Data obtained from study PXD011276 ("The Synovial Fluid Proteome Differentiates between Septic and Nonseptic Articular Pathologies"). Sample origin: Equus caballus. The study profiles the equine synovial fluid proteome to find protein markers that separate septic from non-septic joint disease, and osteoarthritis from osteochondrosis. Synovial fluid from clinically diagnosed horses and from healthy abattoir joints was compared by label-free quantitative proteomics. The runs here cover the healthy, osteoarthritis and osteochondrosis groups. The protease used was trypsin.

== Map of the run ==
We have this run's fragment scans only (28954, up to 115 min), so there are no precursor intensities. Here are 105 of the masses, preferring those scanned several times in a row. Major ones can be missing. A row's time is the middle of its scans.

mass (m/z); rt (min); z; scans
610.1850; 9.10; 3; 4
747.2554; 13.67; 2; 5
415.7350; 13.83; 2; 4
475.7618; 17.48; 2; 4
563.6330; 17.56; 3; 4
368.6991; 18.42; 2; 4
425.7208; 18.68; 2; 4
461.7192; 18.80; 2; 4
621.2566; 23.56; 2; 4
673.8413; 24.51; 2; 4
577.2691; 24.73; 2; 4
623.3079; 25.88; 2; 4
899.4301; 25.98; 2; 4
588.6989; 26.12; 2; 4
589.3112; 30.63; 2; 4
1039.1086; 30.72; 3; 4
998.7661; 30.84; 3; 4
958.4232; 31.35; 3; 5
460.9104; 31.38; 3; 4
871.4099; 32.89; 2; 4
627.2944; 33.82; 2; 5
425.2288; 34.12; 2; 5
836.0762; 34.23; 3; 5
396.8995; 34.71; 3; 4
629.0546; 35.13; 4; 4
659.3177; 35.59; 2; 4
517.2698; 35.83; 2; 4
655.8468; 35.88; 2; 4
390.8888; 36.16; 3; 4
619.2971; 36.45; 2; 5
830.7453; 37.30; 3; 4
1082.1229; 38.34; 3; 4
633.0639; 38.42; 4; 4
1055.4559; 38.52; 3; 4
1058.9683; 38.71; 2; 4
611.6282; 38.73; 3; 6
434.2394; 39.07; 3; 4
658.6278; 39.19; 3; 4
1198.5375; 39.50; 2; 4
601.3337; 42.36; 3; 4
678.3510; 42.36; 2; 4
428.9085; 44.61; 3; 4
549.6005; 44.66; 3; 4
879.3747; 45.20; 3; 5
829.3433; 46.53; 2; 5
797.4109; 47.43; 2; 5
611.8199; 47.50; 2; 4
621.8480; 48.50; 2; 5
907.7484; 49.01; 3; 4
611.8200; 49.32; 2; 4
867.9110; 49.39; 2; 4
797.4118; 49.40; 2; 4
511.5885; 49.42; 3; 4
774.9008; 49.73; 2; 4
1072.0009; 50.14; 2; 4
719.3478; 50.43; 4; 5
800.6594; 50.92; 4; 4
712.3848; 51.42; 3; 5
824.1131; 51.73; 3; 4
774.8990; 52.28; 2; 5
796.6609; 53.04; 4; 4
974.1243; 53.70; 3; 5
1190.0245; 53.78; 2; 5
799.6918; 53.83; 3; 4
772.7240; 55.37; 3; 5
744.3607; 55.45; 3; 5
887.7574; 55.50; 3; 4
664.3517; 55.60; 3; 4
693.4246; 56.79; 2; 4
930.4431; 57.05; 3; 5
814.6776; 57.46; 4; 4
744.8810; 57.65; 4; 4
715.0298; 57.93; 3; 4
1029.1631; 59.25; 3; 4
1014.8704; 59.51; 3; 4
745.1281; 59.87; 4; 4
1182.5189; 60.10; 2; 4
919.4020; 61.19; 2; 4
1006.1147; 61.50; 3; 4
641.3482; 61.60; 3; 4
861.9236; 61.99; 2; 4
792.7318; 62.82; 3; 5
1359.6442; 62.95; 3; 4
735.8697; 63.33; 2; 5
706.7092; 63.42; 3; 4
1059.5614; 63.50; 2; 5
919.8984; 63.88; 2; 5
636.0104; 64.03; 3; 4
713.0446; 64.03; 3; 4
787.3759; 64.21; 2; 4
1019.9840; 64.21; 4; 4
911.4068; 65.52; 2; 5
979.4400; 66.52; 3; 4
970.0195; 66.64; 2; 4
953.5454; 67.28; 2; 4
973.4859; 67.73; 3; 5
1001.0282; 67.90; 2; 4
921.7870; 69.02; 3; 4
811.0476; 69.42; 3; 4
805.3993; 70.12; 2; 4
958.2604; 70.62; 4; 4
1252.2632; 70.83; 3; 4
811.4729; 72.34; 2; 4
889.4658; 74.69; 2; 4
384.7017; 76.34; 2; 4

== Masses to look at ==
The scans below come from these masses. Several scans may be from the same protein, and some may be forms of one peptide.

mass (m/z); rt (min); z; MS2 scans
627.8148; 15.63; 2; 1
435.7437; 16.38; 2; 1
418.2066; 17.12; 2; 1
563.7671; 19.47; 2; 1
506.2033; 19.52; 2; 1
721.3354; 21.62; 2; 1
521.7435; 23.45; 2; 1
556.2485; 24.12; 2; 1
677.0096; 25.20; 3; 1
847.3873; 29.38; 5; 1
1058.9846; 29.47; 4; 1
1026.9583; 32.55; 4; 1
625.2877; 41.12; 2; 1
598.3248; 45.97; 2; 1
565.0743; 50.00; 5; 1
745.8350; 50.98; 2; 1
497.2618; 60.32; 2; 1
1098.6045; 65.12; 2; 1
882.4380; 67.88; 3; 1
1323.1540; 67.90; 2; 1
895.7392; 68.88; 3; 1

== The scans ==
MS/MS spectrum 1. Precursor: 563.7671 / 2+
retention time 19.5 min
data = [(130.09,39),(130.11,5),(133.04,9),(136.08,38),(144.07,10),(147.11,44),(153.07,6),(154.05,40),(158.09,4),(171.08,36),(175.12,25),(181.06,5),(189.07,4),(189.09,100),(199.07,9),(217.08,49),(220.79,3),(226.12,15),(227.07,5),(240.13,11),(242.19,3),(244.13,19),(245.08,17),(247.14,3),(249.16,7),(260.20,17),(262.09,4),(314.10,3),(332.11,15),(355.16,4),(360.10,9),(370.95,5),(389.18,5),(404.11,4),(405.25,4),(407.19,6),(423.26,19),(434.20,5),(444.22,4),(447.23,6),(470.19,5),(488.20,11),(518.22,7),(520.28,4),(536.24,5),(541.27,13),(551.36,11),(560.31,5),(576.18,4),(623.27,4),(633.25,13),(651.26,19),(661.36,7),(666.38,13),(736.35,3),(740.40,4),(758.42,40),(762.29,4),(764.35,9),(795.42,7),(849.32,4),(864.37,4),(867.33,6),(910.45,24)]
Candidates, best first:
1. SEDEDKYLK | 99%
Peak assignments:
| m/z | ion |
|---|---|
| 189.09 | a2 |
| 217.08 | b2 |
| 147.11 | y1 |
| 130.09 | y1-NH3 |
| 136.08 | imm. Y |
| 910.45 | y7 |
| 423.26 | y3 |
| 244.13 | internal DK |
| 260.20 | y2 |
| 245.08 | internal ED |
| 332.11 | b3 |
| 666.38 | y5 |
| 488.20 | internal DEDK |
| 551.36 | y4 |
| 199.07 | b2-H2O |
| 360.10 | internal DED |
| 795.42 | y6 |
| 867.33 | b7 |
| 407.19 | internal DKY |
| 227.07 | internal ED-H2O |
| 536.24 | internal EDKY |
| 849.32 | b7-H2O |
| 576.18 | b5 |
| 405.25 | y3-H2O |
| 520.28 | internal DKYL |
| 242.19 | y2-H2O |
| 314.10 | b3-H2O |

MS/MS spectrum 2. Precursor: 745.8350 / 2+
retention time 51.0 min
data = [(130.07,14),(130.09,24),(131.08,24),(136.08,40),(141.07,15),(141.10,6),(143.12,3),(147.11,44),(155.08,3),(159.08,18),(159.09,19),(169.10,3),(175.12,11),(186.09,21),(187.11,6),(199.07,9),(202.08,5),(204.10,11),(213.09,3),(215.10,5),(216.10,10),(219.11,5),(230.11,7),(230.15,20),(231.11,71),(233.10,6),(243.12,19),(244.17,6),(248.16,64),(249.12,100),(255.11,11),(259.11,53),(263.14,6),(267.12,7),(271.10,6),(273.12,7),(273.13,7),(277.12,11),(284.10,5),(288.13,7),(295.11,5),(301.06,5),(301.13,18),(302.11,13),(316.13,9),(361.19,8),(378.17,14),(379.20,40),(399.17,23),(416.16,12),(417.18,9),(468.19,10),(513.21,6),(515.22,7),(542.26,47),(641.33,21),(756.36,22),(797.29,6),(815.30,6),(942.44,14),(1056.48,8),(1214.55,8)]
Candidates, best first:
1. EFGTNWDVYMTK | 99%
Peak assignments:
| m/z | ion |
|---|---|
| 249.12 | a2 |
| 248.16 | y2 |
| 259.11 | b2-H2O |
| 542.26 | y4 |
| 147.11 | y1 |
| 379.20 | y3 |
| 136.08 | imm. Y |
| 131.08 | internal GT-CO |
| 130.09 | y1-NH3 |
| 756.36 | y6 |
| 641.33 | y5 |
| 230.15 | y2-H2O |
| 159.09 | imm. W |
| 159.08 | internal GT |
| 301.13 | internal NW |
| 141.07 | internal GT-H2O |
| 942.44 | y7 |
| 378.17 | internal DVY |
| 302.11 | internal WD |
| 416.16 | internal NWD |
| 255.11 | internal GTN-H2O |
| 277.12 | b2 |
| 216.10 | internal TN |
| 417.18 | b4-H2O |
| 316.13 | b3-H2O |
| 1056.48 | y8 |
| 1214.55 | y10 |
| 361.19 | y3-H2O |
| 267.12 | internal YM-CO |
| 273.13 | internal NW-CO |
| 515.22 | internal NWDV |
| 273.12 | internal GTN |
| 233.10 | internal MT |
| 187.11 | internal DV-CO |
| 263.14 | internal VY |
| 295.11 | internal YM |
| 215.10 | internal DV |

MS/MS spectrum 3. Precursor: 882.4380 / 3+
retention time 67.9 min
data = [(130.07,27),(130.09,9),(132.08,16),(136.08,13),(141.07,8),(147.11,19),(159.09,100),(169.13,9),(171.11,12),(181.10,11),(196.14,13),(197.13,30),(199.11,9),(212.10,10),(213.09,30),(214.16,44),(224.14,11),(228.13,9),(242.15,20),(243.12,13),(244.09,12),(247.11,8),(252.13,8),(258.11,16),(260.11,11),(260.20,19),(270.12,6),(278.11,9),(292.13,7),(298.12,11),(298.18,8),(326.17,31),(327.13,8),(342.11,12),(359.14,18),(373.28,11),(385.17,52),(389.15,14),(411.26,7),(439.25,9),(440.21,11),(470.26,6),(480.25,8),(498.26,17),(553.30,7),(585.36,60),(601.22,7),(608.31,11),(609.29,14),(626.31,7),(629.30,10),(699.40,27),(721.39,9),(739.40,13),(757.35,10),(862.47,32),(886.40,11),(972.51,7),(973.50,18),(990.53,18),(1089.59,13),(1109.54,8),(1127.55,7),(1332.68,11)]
Candidates, best first:
1. QLPTADLMQEWGDAVQYNPDIIK | 99%
Peak assignments:
| m/z | ion |
|---|---|
| 159.09 | imm. W |
| 585.36 | y5 |
| 385.17 | internal PTAD |
| 214.16 | a2 |
| 862.47 | y7 |
| 326.17 | internal PDI |
| 213.09 | internal PD |
| 699.40 | y6 |
| 242.15 | b2 |
| 147.11 | y1 |
| 260.20 | y2 |
| 990.53 | y8 |
| 973.50 | y8-NH3 |
| 359.14 | internal WGD |
| 498.26 | internal PTADL |
| 258.11 | internal QE |
| 609.29 | b6-NH3 |
| 389.15 | internal MQE |
| 1089.59 | y9 |
| 739.40 | b7 |
| 136.08 | imm. Y |
| 171.11 | internal AV |
| 244.09 | internal GDA |
| 608.31 | b6-H2O |
| 373.28 | y3 |
| 1332.68 | y12 |
| 260.11 | internal MQ |
| 224.14 | b2-H2O |
| 440.21 | internal NPDI |
| 181.10 | internal PT-H2O |
| 212.10 | internal NP |
| 629.30 | internal PTADLM |
| 130.09 | y1-NH3 |
| 278.11 | internal YN |
| 199.11 | internal PT |
| 721.39 | b7-H2O |
| 439.25 | internal PDII |
| 228.13 | internal VQ |
| 327.13 | internal NPD |
| 1109.54 | b10-H2O |
| 292.13 | internal QY |
| 1127.55 | b10 |
| 972.51 | y8-H2O |
| 626.31 | b6 |

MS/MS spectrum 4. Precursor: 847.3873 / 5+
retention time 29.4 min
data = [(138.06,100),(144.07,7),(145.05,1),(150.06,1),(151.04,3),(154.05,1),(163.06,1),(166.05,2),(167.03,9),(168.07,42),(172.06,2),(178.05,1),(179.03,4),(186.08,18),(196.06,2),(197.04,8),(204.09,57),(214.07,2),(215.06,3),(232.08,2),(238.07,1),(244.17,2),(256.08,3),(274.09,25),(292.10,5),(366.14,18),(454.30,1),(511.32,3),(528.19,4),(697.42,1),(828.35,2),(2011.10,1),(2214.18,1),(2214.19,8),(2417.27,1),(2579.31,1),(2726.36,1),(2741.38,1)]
Candidates, best first:
1. KLHINHNNLTESVGPLPK carrying about 2222 Da of N-glycan of unsettled composition | 90%
Peak assignments:
| m/z | ion |
|---|---|
| 138.06 | oxonium HexNAc fragment |
| 204.09 | oxonium HexNAc |
| 168.07 | oxonium HexNAc-2H2O |
| 274.09 | oxonium NeuAc-H2O |
| 186.08 | oxonium HexNAc-H2O |
| 366.14 | oxonium HexHexNAc |
| 2214.19 | Y1 |
| 144.07 | oxonium HexNAc fragment |
| 292.10 | oxonium NeuAc |
| 528.19 | oxonium Hex2HexNAc |
| 511.32 | y5 |
| 244.17 | y2 |
| 697.42 | y7 |
| 2741.38 | Y4 |
| 2417.27 | Y2 |
| 454.30 | y4 |
| 2011.10 | Y0 |
| 2579.31 | Y3 |

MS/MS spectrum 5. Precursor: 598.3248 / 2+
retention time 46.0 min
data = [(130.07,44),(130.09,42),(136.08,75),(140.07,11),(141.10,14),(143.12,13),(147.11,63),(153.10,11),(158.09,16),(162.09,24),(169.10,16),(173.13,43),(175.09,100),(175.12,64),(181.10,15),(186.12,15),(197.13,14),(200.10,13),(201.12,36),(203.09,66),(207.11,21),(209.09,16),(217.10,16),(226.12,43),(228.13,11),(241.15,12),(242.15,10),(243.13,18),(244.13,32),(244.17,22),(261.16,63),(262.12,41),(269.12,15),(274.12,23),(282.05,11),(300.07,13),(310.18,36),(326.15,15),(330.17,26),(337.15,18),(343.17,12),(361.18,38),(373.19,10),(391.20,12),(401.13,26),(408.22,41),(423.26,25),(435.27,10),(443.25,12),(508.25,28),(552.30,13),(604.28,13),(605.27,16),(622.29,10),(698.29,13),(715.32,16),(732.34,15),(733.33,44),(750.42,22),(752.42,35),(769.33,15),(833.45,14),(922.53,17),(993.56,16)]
Candidates, best first:
1. MAAGISLELYK | 99%
Peak assignments:
| m/z | ion |
|---|---|
| 175.09 | a2 |
| 136.08 | imm. Y |
| 203.09 | b2 |
| 147.11 | y1 |
| 130.09 | y1-NH3 |
| 310.18 | y2 |
| 752.42 | y6 |
| 330.17 | internal SLE |
| 423.26 | y3 |
| 274.12 | b3 |
| 922.53 | y8 |
| 993.56 | y9 |
| 552.30 | y4 |
| 200.10 | internal AAG |
| 443.25 | internal ISLE |
| 242.15 | internal AGI |

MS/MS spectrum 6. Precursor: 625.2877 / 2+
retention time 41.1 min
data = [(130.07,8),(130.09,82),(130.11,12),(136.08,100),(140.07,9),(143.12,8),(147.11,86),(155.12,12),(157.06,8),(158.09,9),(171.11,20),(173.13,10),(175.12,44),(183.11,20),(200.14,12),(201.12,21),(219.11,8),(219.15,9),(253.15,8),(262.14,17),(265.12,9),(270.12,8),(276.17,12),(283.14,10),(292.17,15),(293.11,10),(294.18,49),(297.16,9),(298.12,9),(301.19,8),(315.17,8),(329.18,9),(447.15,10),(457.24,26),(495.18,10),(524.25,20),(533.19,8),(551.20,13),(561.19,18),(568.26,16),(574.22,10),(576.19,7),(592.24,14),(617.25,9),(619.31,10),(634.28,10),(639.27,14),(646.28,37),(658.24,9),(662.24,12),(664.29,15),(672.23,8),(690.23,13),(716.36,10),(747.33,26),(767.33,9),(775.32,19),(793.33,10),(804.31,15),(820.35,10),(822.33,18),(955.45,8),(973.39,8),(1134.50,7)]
Candidates, best first:
1. ISNIPDEYFK with an aluminium ion in place of three protons (+23.958 Da) (unlocalised) | 90%
Peak assignments:
| m/z | ion |
|---|---|
| 136.08 | imm. Y |
| 147.11 | y1 |
| 130.09 | y1-NH3 |
| 294.18 | y2 |
| 646.28 | b6-H2O |
| 457.24 | y3 |
| 201.12 | b2 |
| 183.11 | b2-H2O |
| 775.32 | b7-H2O |
| 822.33 | y6 |
| 804.31 | y6-H2O |
| 664.29 | b6 |
| 276.17 | y2-H2O |
| 173.13 | a2 |
| 293.11 | internal EY |
| 793.33 | b7 |
| 265.12 | internal EY-CO |
| 297.16 | b3-H2O |
| 315.17 | b3 |

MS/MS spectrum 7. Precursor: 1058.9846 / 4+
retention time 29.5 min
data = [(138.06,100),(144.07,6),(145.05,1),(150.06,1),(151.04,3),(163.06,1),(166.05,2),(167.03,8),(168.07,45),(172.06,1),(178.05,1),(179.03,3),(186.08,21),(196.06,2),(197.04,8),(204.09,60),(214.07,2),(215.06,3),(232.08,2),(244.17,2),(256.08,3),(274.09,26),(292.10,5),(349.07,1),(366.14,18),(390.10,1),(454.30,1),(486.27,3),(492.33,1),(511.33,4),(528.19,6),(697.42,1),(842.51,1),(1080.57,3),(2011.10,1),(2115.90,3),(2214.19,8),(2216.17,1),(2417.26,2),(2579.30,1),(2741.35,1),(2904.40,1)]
Candidates, best first:
1. KLHINHNNLTESVGPLPK with an N-glycan of about 2222 Da, composition not settled | 90%
Peak assignments:
| m/z | ion |
|---|---|
| 138.06 | oxonium HexNAc fragment |
| 204.09 | oxonium HexNAc |
| 168.07 | oxonium HexNAc-2H2O |
| 274.09 | oxonium NeuAc-H2O |
| 186.08 | oxonium HexNAc-H2O |
| 366.14 | oxonium HexHexNAc |
| 2214.19 | Y1 |
| 144.07 | oxonium HexNAc fragment |
| 528.19 | oxonium Hex2HexNAc |
| 292.10 | oxonium NeuAc |
| 511.33 | y5 |
| 486.27 | b8²⁺ |
| 244.17 | y2 |
| 2417.26 | Y2 |
| 2741.35 | Y4 |
| 697.42 | y7 |
| 2011.10 | Y0 |
| 2579.30 | Y3 |
| 492.33 | b4 |
| 454.30 | y4 |

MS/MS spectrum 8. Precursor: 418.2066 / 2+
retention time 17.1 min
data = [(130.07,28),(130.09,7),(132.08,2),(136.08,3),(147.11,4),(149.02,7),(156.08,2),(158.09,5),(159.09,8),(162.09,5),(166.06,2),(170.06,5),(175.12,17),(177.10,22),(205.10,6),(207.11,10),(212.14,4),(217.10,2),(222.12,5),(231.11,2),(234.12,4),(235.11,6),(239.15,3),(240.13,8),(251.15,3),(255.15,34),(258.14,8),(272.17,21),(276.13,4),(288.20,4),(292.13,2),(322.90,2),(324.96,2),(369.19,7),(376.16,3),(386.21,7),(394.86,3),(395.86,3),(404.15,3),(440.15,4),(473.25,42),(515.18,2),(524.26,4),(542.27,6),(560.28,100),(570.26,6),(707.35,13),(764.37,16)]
Candidates, best first:
1. AGFSSNPR | 99%
Peak assignments:
| m/z | ion |
|---|---|
| 560.28 | y5 |
| 473.25 | y4 |
| 255.15 | y2-NH3 |
| 177.10 | internal GF-CO |
| 272.17 | y2 |
| 175.12 | y1 |
| 764.37 | y7 |
| 707.35 | y6 |
| 207.11 | internal FS-CO |
| 386.21 | y3 |
| 369.19 | y3-NH3 |
| 235.11 | internal FS |
| 542.27 | y5-H2O |
| 205.10 | internal GF |
| 158.09 | y1-NH3 |
| 276.13 | b3 |
| 217.10 | internal FS-H2O |
| 292.13 | internal GFS |

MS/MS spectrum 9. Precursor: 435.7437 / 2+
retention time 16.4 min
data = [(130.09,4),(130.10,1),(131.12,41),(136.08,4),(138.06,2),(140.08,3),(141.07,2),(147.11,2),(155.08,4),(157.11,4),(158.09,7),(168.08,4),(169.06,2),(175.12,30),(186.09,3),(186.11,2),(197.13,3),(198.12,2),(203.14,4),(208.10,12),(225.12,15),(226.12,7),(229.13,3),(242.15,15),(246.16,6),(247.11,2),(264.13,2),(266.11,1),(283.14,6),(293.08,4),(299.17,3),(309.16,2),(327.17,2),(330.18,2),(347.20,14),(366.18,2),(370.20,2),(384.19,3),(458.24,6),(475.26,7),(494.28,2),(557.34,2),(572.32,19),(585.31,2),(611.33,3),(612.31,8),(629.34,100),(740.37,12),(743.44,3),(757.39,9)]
Candidates, best first:
1. AAVGAPSAAR | 85%
2. AAVGPASAAR | 5%
Peak assignments (best match):
| m/z | ion |
|---|---|
| 629.34 | y7 |
| 175.12 | y1 |
| 572.32 | y6 |
| 242.15 | b3 |
| 612.31 | y7-NH3 |
| 226.12 | internal GAP |
| 158.09 | y1-NH3 |
| 246.16 | y2 |
| 157.11 | y1-H2O |
| 299.17 | b4 |
| 229.13 | y2-NH3 |
| 611.33 | y7-H2O |
| 327.17 | internal APSA |

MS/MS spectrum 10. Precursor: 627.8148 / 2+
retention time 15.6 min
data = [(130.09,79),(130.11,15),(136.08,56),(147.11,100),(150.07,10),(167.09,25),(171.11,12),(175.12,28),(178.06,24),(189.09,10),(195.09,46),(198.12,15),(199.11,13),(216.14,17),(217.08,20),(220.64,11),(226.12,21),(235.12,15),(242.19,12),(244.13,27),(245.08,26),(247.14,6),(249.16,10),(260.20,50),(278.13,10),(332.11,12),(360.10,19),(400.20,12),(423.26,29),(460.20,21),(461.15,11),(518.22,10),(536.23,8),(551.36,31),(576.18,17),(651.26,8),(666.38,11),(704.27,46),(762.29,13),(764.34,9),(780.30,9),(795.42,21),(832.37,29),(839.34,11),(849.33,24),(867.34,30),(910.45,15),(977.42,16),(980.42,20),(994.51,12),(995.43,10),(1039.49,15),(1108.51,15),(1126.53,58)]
Relative to scan 1, this peptide measures about 128.10 Da heavier. Recurring here: that scan's y1, y2, y3, y4, y5, y6 and y7. Shifted by that mass: that scan's b3 to 460.20 (b4 here), b5 to 704.27 (b6 here), b7 to 995.43 (b8 here).
Candidates, best first:
1. KSEDEDKYLK | 99%
Peak assignments:
| m/z | ion |
|---|---|
| 147.11 | y1 |
| 130.09 | y1-NH3 |
| 1126.53 | y9 |
| 136.08 | imm. Y |
| 260.20 | y2 |
| 704.27 | b6 |
| 551.36 | y4 |
| 832.37 | b7 |
| 423.26 | y3 |
| 244.13 | internal DK |
| 245.08 | internal ED |
| 460.20 | b4 |
| 795.42 | y6 |
| 217.08 | internal SE |
| 360.10 | internal DED |
| 216.14 | b2 |
| 977.42 | b8-H2O |
| 910.45 | y7 |
| 198.12 | b2-H2O |
| 1039.49 | y8 |
| 1108.51 | b9 |
| 199.11 | b2-NH3 |
| 242.19 | y2-H2O |
| 332.11 | internal SED |
| 461.15 | internal SEDE |
| 666.38 | y5 |
| 189.09 | internal SE-CO |
| 995.43 | b8 |
| 536.23 | internal EDKY |

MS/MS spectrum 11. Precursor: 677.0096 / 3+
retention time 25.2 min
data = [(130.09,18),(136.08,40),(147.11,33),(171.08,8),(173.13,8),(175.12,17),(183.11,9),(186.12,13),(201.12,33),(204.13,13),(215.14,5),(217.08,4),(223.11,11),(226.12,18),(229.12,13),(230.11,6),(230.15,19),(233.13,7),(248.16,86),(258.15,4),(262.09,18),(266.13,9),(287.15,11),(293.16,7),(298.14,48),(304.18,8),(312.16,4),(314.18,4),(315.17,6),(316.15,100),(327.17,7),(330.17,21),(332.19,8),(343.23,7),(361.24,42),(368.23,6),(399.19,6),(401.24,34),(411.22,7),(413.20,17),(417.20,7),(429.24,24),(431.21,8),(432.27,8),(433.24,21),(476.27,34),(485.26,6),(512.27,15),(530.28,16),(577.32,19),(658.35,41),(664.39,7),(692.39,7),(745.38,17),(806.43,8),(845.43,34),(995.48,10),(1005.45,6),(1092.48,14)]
Candidates, best first:
1. FRKPYNVESYSPQTQGK | 99%
Peak assignments:
| m/z | ion |
|---|---|
| 316.15 | internal VES |
| 298.14 | internal VES-H2O |
| 658.35 | y6 |
| 136.08 | imm. Y |
| 147.11 | y1 |
| 433.24 | y4 |
| 130.09 | y1-NH3 |
| 745.38 | y7 |
| 186.12 | y2-H2O |
| 204.13 | y2 |
| 287.15 | b2-NH3 |
| 995.48 | y9 |
| 432.27 | b3 |
| 304.18 | b2 |
| 806.43 | b6 |
| 332.19 | y3 |
| 327.17 | internal PQT |
| 664.39 | a5 |
| 692.39 | b5 |
| 315.17 | y3-NH3 |
| 314.18 | y3-H2O |

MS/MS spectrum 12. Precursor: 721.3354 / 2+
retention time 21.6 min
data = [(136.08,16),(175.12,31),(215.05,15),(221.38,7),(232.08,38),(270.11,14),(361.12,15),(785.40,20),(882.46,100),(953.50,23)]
Candidates, best first:
1. AC(+57.02)EQAPPSAAHFR | 99%
Peak assignments:
| m/z | ion |
|---|---|
| 882.46 | y8 |
| 232.08 | b2 |
| 175.12 | y1 |
| 953.50 | y9 |
| 785.40 | y7 |
| 361.12 | b3 |

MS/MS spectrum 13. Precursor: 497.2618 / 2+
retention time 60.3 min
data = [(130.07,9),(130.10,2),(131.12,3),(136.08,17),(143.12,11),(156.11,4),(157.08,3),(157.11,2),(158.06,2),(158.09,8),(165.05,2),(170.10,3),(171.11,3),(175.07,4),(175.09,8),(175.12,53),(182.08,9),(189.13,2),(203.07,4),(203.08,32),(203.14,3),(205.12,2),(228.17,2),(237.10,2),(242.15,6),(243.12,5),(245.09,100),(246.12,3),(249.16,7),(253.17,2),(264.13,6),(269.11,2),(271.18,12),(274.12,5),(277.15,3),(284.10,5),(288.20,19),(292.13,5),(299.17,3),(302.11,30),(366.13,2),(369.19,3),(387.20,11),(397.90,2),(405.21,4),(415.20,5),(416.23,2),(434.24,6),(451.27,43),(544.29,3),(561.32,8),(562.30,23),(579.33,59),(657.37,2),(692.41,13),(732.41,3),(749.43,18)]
Candidates, best first:
1. FN(-17.03)GLQYLR | 75%
Peak assignments:
| m/z | ion |
|---|---|
| 245.09 | b2 |
| 579.33 | y4 |
| 175.12 | y1 |
| 451.27 | y3 |
| 302.11 | b3 |
| 562.30 | y4-NH3 |
| 288.20 | y2 |
| 749.43 | y6 |
| 136.08 | imm. Y |
| 692.41 | y5 |
| 271.18 | y2-NH3 |
| 143.12 | internal GL-CO |
| 387.20 | a4 |
| 561.32 | y4-H2O |
| 158.09 | y1-NH3 |
| 249.16 | internal YL-CO |
| 242.15 | internal LQ |
| 264.13 | internal QY-CO |
| 434.24 | y3-NH3 |
| 274.12 | a3 |
| 415.20 | b4 |
| 292.13 | internal QY |
| 284.10 | b3-H2O |
| 405.21 | internal LQY |
| 732.41 | y6-NH3 |
| 299.17 | internal GLQ |
| 277.15 | internal YL |
| 171.11 | internal GL |
| 157.11 | y1-H2O |

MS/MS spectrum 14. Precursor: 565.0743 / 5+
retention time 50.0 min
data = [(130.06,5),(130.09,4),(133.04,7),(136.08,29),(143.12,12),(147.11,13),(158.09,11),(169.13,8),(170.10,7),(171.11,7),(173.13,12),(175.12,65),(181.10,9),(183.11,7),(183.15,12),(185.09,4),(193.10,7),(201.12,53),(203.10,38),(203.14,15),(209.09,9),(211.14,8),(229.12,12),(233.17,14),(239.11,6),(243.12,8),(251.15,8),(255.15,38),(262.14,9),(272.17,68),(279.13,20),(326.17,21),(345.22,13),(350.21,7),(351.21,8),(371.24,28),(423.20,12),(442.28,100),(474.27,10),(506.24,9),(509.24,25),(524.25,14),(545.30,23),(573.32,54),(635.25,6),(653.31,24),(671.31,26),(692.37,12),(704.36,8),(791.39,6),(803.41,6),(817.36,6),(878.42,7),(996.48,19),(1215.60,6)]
Candidates, best first: unknown

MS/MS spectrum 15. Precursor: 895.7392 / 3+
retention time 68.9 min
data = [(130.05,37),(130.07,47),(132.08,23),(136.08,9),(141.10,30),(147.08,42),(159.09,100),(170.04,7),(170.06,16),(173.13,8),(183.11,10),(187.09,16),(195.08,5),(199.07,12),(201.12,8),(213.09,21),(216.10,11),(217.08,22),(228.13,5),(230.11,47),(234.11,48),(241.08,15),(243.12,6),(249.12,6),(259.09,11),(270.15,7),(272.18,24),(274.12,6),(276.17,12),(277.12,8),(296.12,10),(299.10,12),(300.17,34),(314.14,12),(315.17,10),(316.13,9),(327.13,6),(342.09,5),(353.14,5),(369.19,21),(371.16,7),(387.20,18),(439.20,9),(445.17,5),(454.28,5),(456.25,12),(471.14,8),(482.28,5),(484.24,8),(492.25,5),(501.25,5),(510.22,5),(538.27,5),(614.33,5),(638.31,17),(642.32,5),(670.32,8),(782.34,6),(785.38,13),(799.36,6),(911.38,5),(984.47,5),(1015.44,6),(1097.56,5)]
Candidates, best first:
1. LWSLNPDTGLWEEEDDFKFESQ | 99%
Peak assignments:
| m/z | ion |
|---|---|
| 159.09 | imm. W |
| 234.11 | y2 |
| 147.08 | y1 |
| 130.05 | y1-NH3 |
| 300.17 | b2 |
| 272.18 | a2 |
| 217.08 | y2-NH3 |
| 369.19 | b3-H2O |
| 213.09 | internal PD |
| 387.20 | b3 |
| 638.31 | y5 |
| 241.08 | internal EE-H2O |
| 785.38 | y6 |
| 276.17 | internal FK |
| 314.14 | internal PDT |
| 216.10 | y2-H2O |
| 259.09 | internal EE |
| 296.12 | internal PDT-H2O |
| 315.17 | internal SLN |
| 183.11 | internal SL-H2O |
| 316.13 | internal WE |
| 173.13 | internal SL-CO |
| 201.12 | internal SL |
| 277.12 | internal FE |
| 670.32 | internal PDTGLW |
| 371.16 | internal PDTG |
| 327.13 | internal NPD |
| 274.12 | internal WS |
| 1015.44 | y8 |
| 249.12 | internal FE-CO |
| 1097.56 | b10 |
| 510.22 | y4 |
| 614.33 | b5 |
| 228.13 | internal LN |
| 501.25 | internal WSLN |
| 482.28 | b4-H2O |
| 538.27 | internal DFKF |
| 492.25 | internal KFES |
| 445.17 | internal WEE |
| 984.47 | b9 |

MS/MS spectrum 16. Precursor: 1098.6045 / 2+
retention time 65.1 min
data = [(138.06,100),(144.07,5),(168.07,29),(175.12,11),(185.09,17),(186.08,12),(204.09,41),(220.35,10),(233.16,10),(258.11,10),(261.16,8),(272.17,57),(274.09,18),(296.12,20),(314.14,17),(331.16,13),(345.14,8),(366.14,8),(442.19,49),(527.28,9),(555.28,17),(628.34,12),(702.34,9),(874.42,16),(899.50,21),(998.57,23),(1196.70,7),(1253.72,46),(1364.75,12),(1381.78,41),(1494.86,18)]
Candidates, best first:
1. FLPSEQIQGVVVSAINLEPR | 99%
Peak assignments:
| m/z | ion |
|---|---|
| 272.17 | y2 |
| 442.19 | internal PSEQ |
| 1253.72 | y12 |
| 1381.78 | y13 |
| 998.57 | y9 |
| 899.50 | y8 |
| 296.12 | internal PSE-H2O |
| 1494.86 | y14 |
| 185.09 | internal PS |
| 555.28 | internal PSEQI |
| 314.14 | internal PSE |
| 628.34 | y5 |
| 1364.75 | y13-NH3 |
| 175.12 | y1 |
| 258.11 | internal EQ |
| 233.16 | a2 |
| 702.34 | b6 |
| 345.14 | internal SEQ |
| 261.16 | b2 |
| 1196.70 | y11 |

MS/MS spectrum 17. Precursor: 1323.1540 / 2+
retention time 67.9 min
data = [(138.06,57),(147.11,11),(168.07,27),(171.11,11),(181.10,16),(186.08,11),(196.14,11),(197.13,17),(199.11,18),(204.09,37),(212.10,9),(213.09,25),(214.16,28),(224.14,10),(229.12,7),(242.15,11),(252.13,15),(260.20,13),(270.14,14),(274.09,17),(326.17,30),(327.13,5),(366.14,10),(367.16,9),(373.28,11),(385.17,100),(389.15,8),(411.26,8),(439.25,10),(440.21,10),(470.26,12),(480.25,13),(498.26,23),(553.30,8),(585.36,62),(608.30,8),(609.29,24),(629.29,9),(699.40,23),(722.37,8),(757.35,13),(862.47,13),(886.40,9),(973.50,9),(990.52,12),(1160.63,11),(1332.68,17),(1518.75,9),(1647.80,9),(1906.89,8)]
The same neutral mass as scan 3, at another charge and at about the same time. Recurring here: scan 3's y1, y2, y3, y5, y6, y7, y8 and y12.
Candidates, best first:
1. QLPTADLMQEWGDAVQYNPDIIK | 99%
Peak assignments:
| m/z | ion |
|---|---|
| 385.17 | internal PTAD |
| 585.36 | y5 |
| 326.17 | internal PDI |
| 214.16 | a2 |
| 609.29 | b6-NH3 |
| 699.40 | y6 |
| 498.26 | internal PTADL |
| 1332.68 | y12 |
| 252.13 | internal PTA-H2O |
| 270.14 | internal PTA |
| 862.47 | y7 |
| 260.20 | y2 |
| 990.52 | y8 |
| 147.11 | y1 |
| 242.15 | b2 |
| 373.28 | y3 |
| 1160.63 | y10 |
| 440.21 | internal NPDI |
| 439.25 | internal PDII |
| 224.14 | b2-H2O |
| 1518.75 | y13 |
| 1647.80 | y14 |
| 629.29 | internal PTADLM |
| 973.50 | y8-NH3 |
| 389.15 | internal MQE |
| 608.30 | b6-H2O |
| 722.37 | b7-NH3 |
| 1906.89 | y16 |
| 327.13 | internal NPD |

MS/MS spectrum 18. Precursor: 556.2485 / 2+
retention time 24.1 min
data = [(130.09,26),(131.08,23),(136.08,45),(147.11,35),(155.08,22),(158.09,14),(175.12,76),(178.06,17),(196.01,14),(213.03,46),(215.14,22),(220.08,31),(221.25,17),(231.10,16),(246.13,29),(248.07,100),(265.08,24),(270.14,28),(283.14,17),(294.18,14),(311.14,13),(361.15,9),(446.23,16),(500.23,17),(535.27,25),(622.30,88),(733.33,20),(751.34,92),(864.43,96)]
Candidates, best first:
1. SC(+57.02)LESSC(+57.02)LR | 99%
Peak assignments:
| m/z | ion |
|---|---|
| 248.07 | b2 |
| 864.43 | y7 |
| 751.34 | y6 |
| 622.30 | y5 |
| 175.12 | y1 |
| 220.08 | a2 |
| 535.27 | y4 |
| 733.33 | y6-H2O |
| 158.09 | y1-NH3 |
| 361.15 | b3 |

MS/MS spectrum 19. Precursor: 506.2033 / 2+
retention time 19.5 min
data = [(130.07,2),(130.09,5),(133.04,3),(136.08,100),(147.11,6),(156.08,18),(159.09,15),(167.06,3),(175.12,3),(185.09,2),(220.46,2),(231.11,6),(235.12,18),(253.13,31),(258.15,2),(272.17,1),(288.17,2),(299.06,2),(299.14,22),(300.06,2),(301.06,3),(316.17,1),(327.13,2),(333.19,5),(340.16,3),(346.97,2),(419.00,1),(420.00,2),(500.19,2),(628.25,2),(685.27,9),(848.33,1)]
Candidates, best first:
1. YYGGAC(+57.02)SPH | 99%
Peak assignments:
| m/z | ion |
|---|---|
| 136.08 | imm. Y |
| 253.13 | y2 |
| 299.14 | a2 |
| 156.08 | y1 |
| 235.12 | y2-H2O |
| 685.27 | y7 |
| 133.04 | imm. C(cam) |
| 340.16 | y3 |
| 500.19 | y4 |
| 327.13 | b2 |
| 628.25 | y6 |
| 185.09 | internal SP |
| 848.33 | y8 |

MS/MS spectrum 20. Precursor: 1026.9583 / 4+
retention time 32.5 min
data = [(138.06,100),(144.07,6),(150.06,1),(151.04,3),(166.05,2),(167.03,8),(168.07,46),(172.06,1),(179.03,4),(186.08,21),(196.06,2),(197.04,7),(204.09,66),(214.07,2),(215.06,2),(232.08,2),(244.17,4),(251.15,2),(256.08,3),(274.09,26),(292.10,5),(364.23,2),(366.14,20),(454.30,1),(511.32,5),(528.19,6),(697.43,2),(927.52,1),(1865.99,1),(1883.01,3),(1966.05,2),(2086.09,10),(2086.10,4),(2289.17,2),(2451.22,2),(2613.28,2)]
Candidates, best first:
1. LHINHNNLTESVGPLPK with an N-glycan of about 2222 Da, composition not settled | 90%
Peak assignments:
| m/z | ion |
|---|---|
| 138.06 | oxonium HexNAc fragment |
| 204.09 | oxonium HexNAc |
| 168.07 | oxonium HexNAc-2H2O |
| 274.09 | oxonium NeuAc-H2O |
| 186.08 | oxonium HexNAc-H2O |
| 366.14 | oxonium HexHexNAc |
| 2086.09 | Y1 |
| 144.07 | oxonium HexNAc fragment |
| 528.19 | oxonium Hex2HexNAc |
| 292.10 | oxonium NeuAc |
| 511.32 | y5 |
| 244.17 | y2 |
| 1883.01 | Y0 |
| 251.15 | b2 |
| 2289.17 | Y2 |
| 364.23 | b3 |
| 2613.28 | Y4 |
| 697.43 | y7 |
| 2451.22 | Y3 |
| 927.52 | y9 |
| 454.30 | y4 |

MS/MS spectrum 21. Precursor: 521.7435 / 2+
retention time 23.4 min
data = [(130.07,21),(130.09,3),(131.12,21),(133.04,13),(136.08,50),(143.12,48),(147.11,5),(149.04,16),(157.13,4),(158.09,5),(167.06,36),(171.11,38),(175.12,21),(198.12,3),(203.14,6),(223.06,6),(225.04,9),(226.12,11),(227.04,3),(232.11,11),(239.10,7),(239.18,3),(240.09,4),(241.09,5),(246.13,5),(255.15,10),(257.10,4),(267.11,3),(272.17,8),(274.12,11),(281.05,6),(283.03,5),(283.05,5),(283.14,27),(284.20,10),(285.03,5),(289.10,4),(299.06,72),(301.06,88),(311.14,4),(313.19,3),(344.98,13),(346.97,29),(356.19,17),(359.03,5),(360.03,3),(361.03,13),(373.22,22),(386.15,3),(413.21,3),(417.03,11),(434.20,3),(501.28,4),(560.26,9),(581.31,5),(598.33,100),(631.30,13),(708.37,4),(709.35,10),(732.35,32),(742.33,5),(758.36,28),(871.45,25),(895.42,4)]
Candidates, best first:
1. FYTAC(+57.02)QPR | 99%
Peak assignments:
| m/z | ion |
|---|---|
| 136.08 | imm. Y |
| 732.35 | y6 |
| 283.14 | a2 |
| 175.12 | y1 |
| 133.04 | imm. C(cam) |
| 631.30 | y5 |
| 255.15 | y2-NH3 |
| 560.26 | y4 |
| 272.17 | y2 |
| 158.09 | y1-NH3 |
| 895.42 | y7 |
| 311.14 | b2 |

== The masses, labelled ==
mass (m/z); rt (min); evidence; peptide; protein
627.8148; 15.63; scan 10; KSEDEDKYLK; SPP1
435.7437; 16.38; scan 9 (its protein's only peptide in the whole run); AAVGAPSAAR; LTBP3 (rests on one peptide)
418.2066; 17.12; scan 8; AGFSSNPR; CILP
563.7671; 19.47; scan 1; SEDEDKYLK; SPP1
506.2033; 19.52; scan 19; YYGGAC(+57.02)SPH; C8B
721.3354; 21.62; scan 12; AC(+57.02)EQAPPSAAHFR; CILP
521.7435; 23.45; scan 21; FYTAC(+57.02)QPR; CLUL1
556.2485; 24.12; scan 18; SC(+57.02)LESSC(+57.02)LR; CLUL1
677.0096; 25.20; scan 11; FRKPYNVESYSPQTQGK; C8B
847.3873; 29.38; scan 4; KLHINHNNLTESVGPLPK, glycosylated (about 2222 Da of glycan, composition uncertain); LUM
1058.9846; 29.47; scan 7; KLHINHNNLTESVGPLPK carrying about 2222 Da of N-glycan of unsettled composition; LUM
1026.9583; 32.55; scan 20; LHINHNNLTESVGPLPK, glycosylated (about 2222 Da of glycan, composition uncertain); LUM
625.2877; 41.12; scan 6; ISNIPDEYFK with an aluminium ion in place of three protons (+23.958 Da) (unlocalised); LUM
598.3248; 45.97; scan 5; MAAGISLELYK; SCPEP1
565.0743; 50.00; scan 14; unassigned; -
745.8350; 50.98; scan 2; EFGTNWDVYMTK; Cytidine deaminase (A0A9L0TJZ7)
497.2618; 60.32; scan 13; FN(-17.03)GLQYLR (uncertain); LUM, if the peptide is right
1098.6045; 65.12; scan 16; FLPSEQIQGVVVSAINLEPR; CILP
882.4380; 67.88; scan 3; QLPTADLMQEWGDAVQYNPDIIK; C8B
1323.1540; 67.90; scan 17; QLPTADLMQEWGDAVQYNPDIIK; C8B
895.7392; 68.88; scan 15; LWSLNPDTGLWEEEDDFKFESQ; CILP

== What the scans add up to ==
- Scans 1 and 10: 2 peptides of Secreted phosphoprotein 1 (SPP1, F7AYC1). These scans cover residues 289-298 of its 313 residues.
- Scans 3, 11, 17 and 19: 3 peptides of Complement component C8 beta chain (C8B, A0A3Q2LBD1). These scans cover residues 195-203, 210-226 and 442-464 of its 590 residues.
- Scans 4, 6, 7 and 20: 3 peptides of Lumican (LUM, A0A9L0T021). These scans cover residues 136-153 and 233-242 of its 354 residues. Scan 13 may belong here too.
- Scans 8, 12, 15 and 16: 4 peptides of Cartilage intermediate layer protein (CILP, F7C2J3). These scans cover residues 709-730, 775-802 and 912-924 of its 1195 residues.
- Scans 18 and 21: 2 peptides of Clusterin (CLUL1, F6ZBU7). These scans cover residues 118-134 of its 465 residues.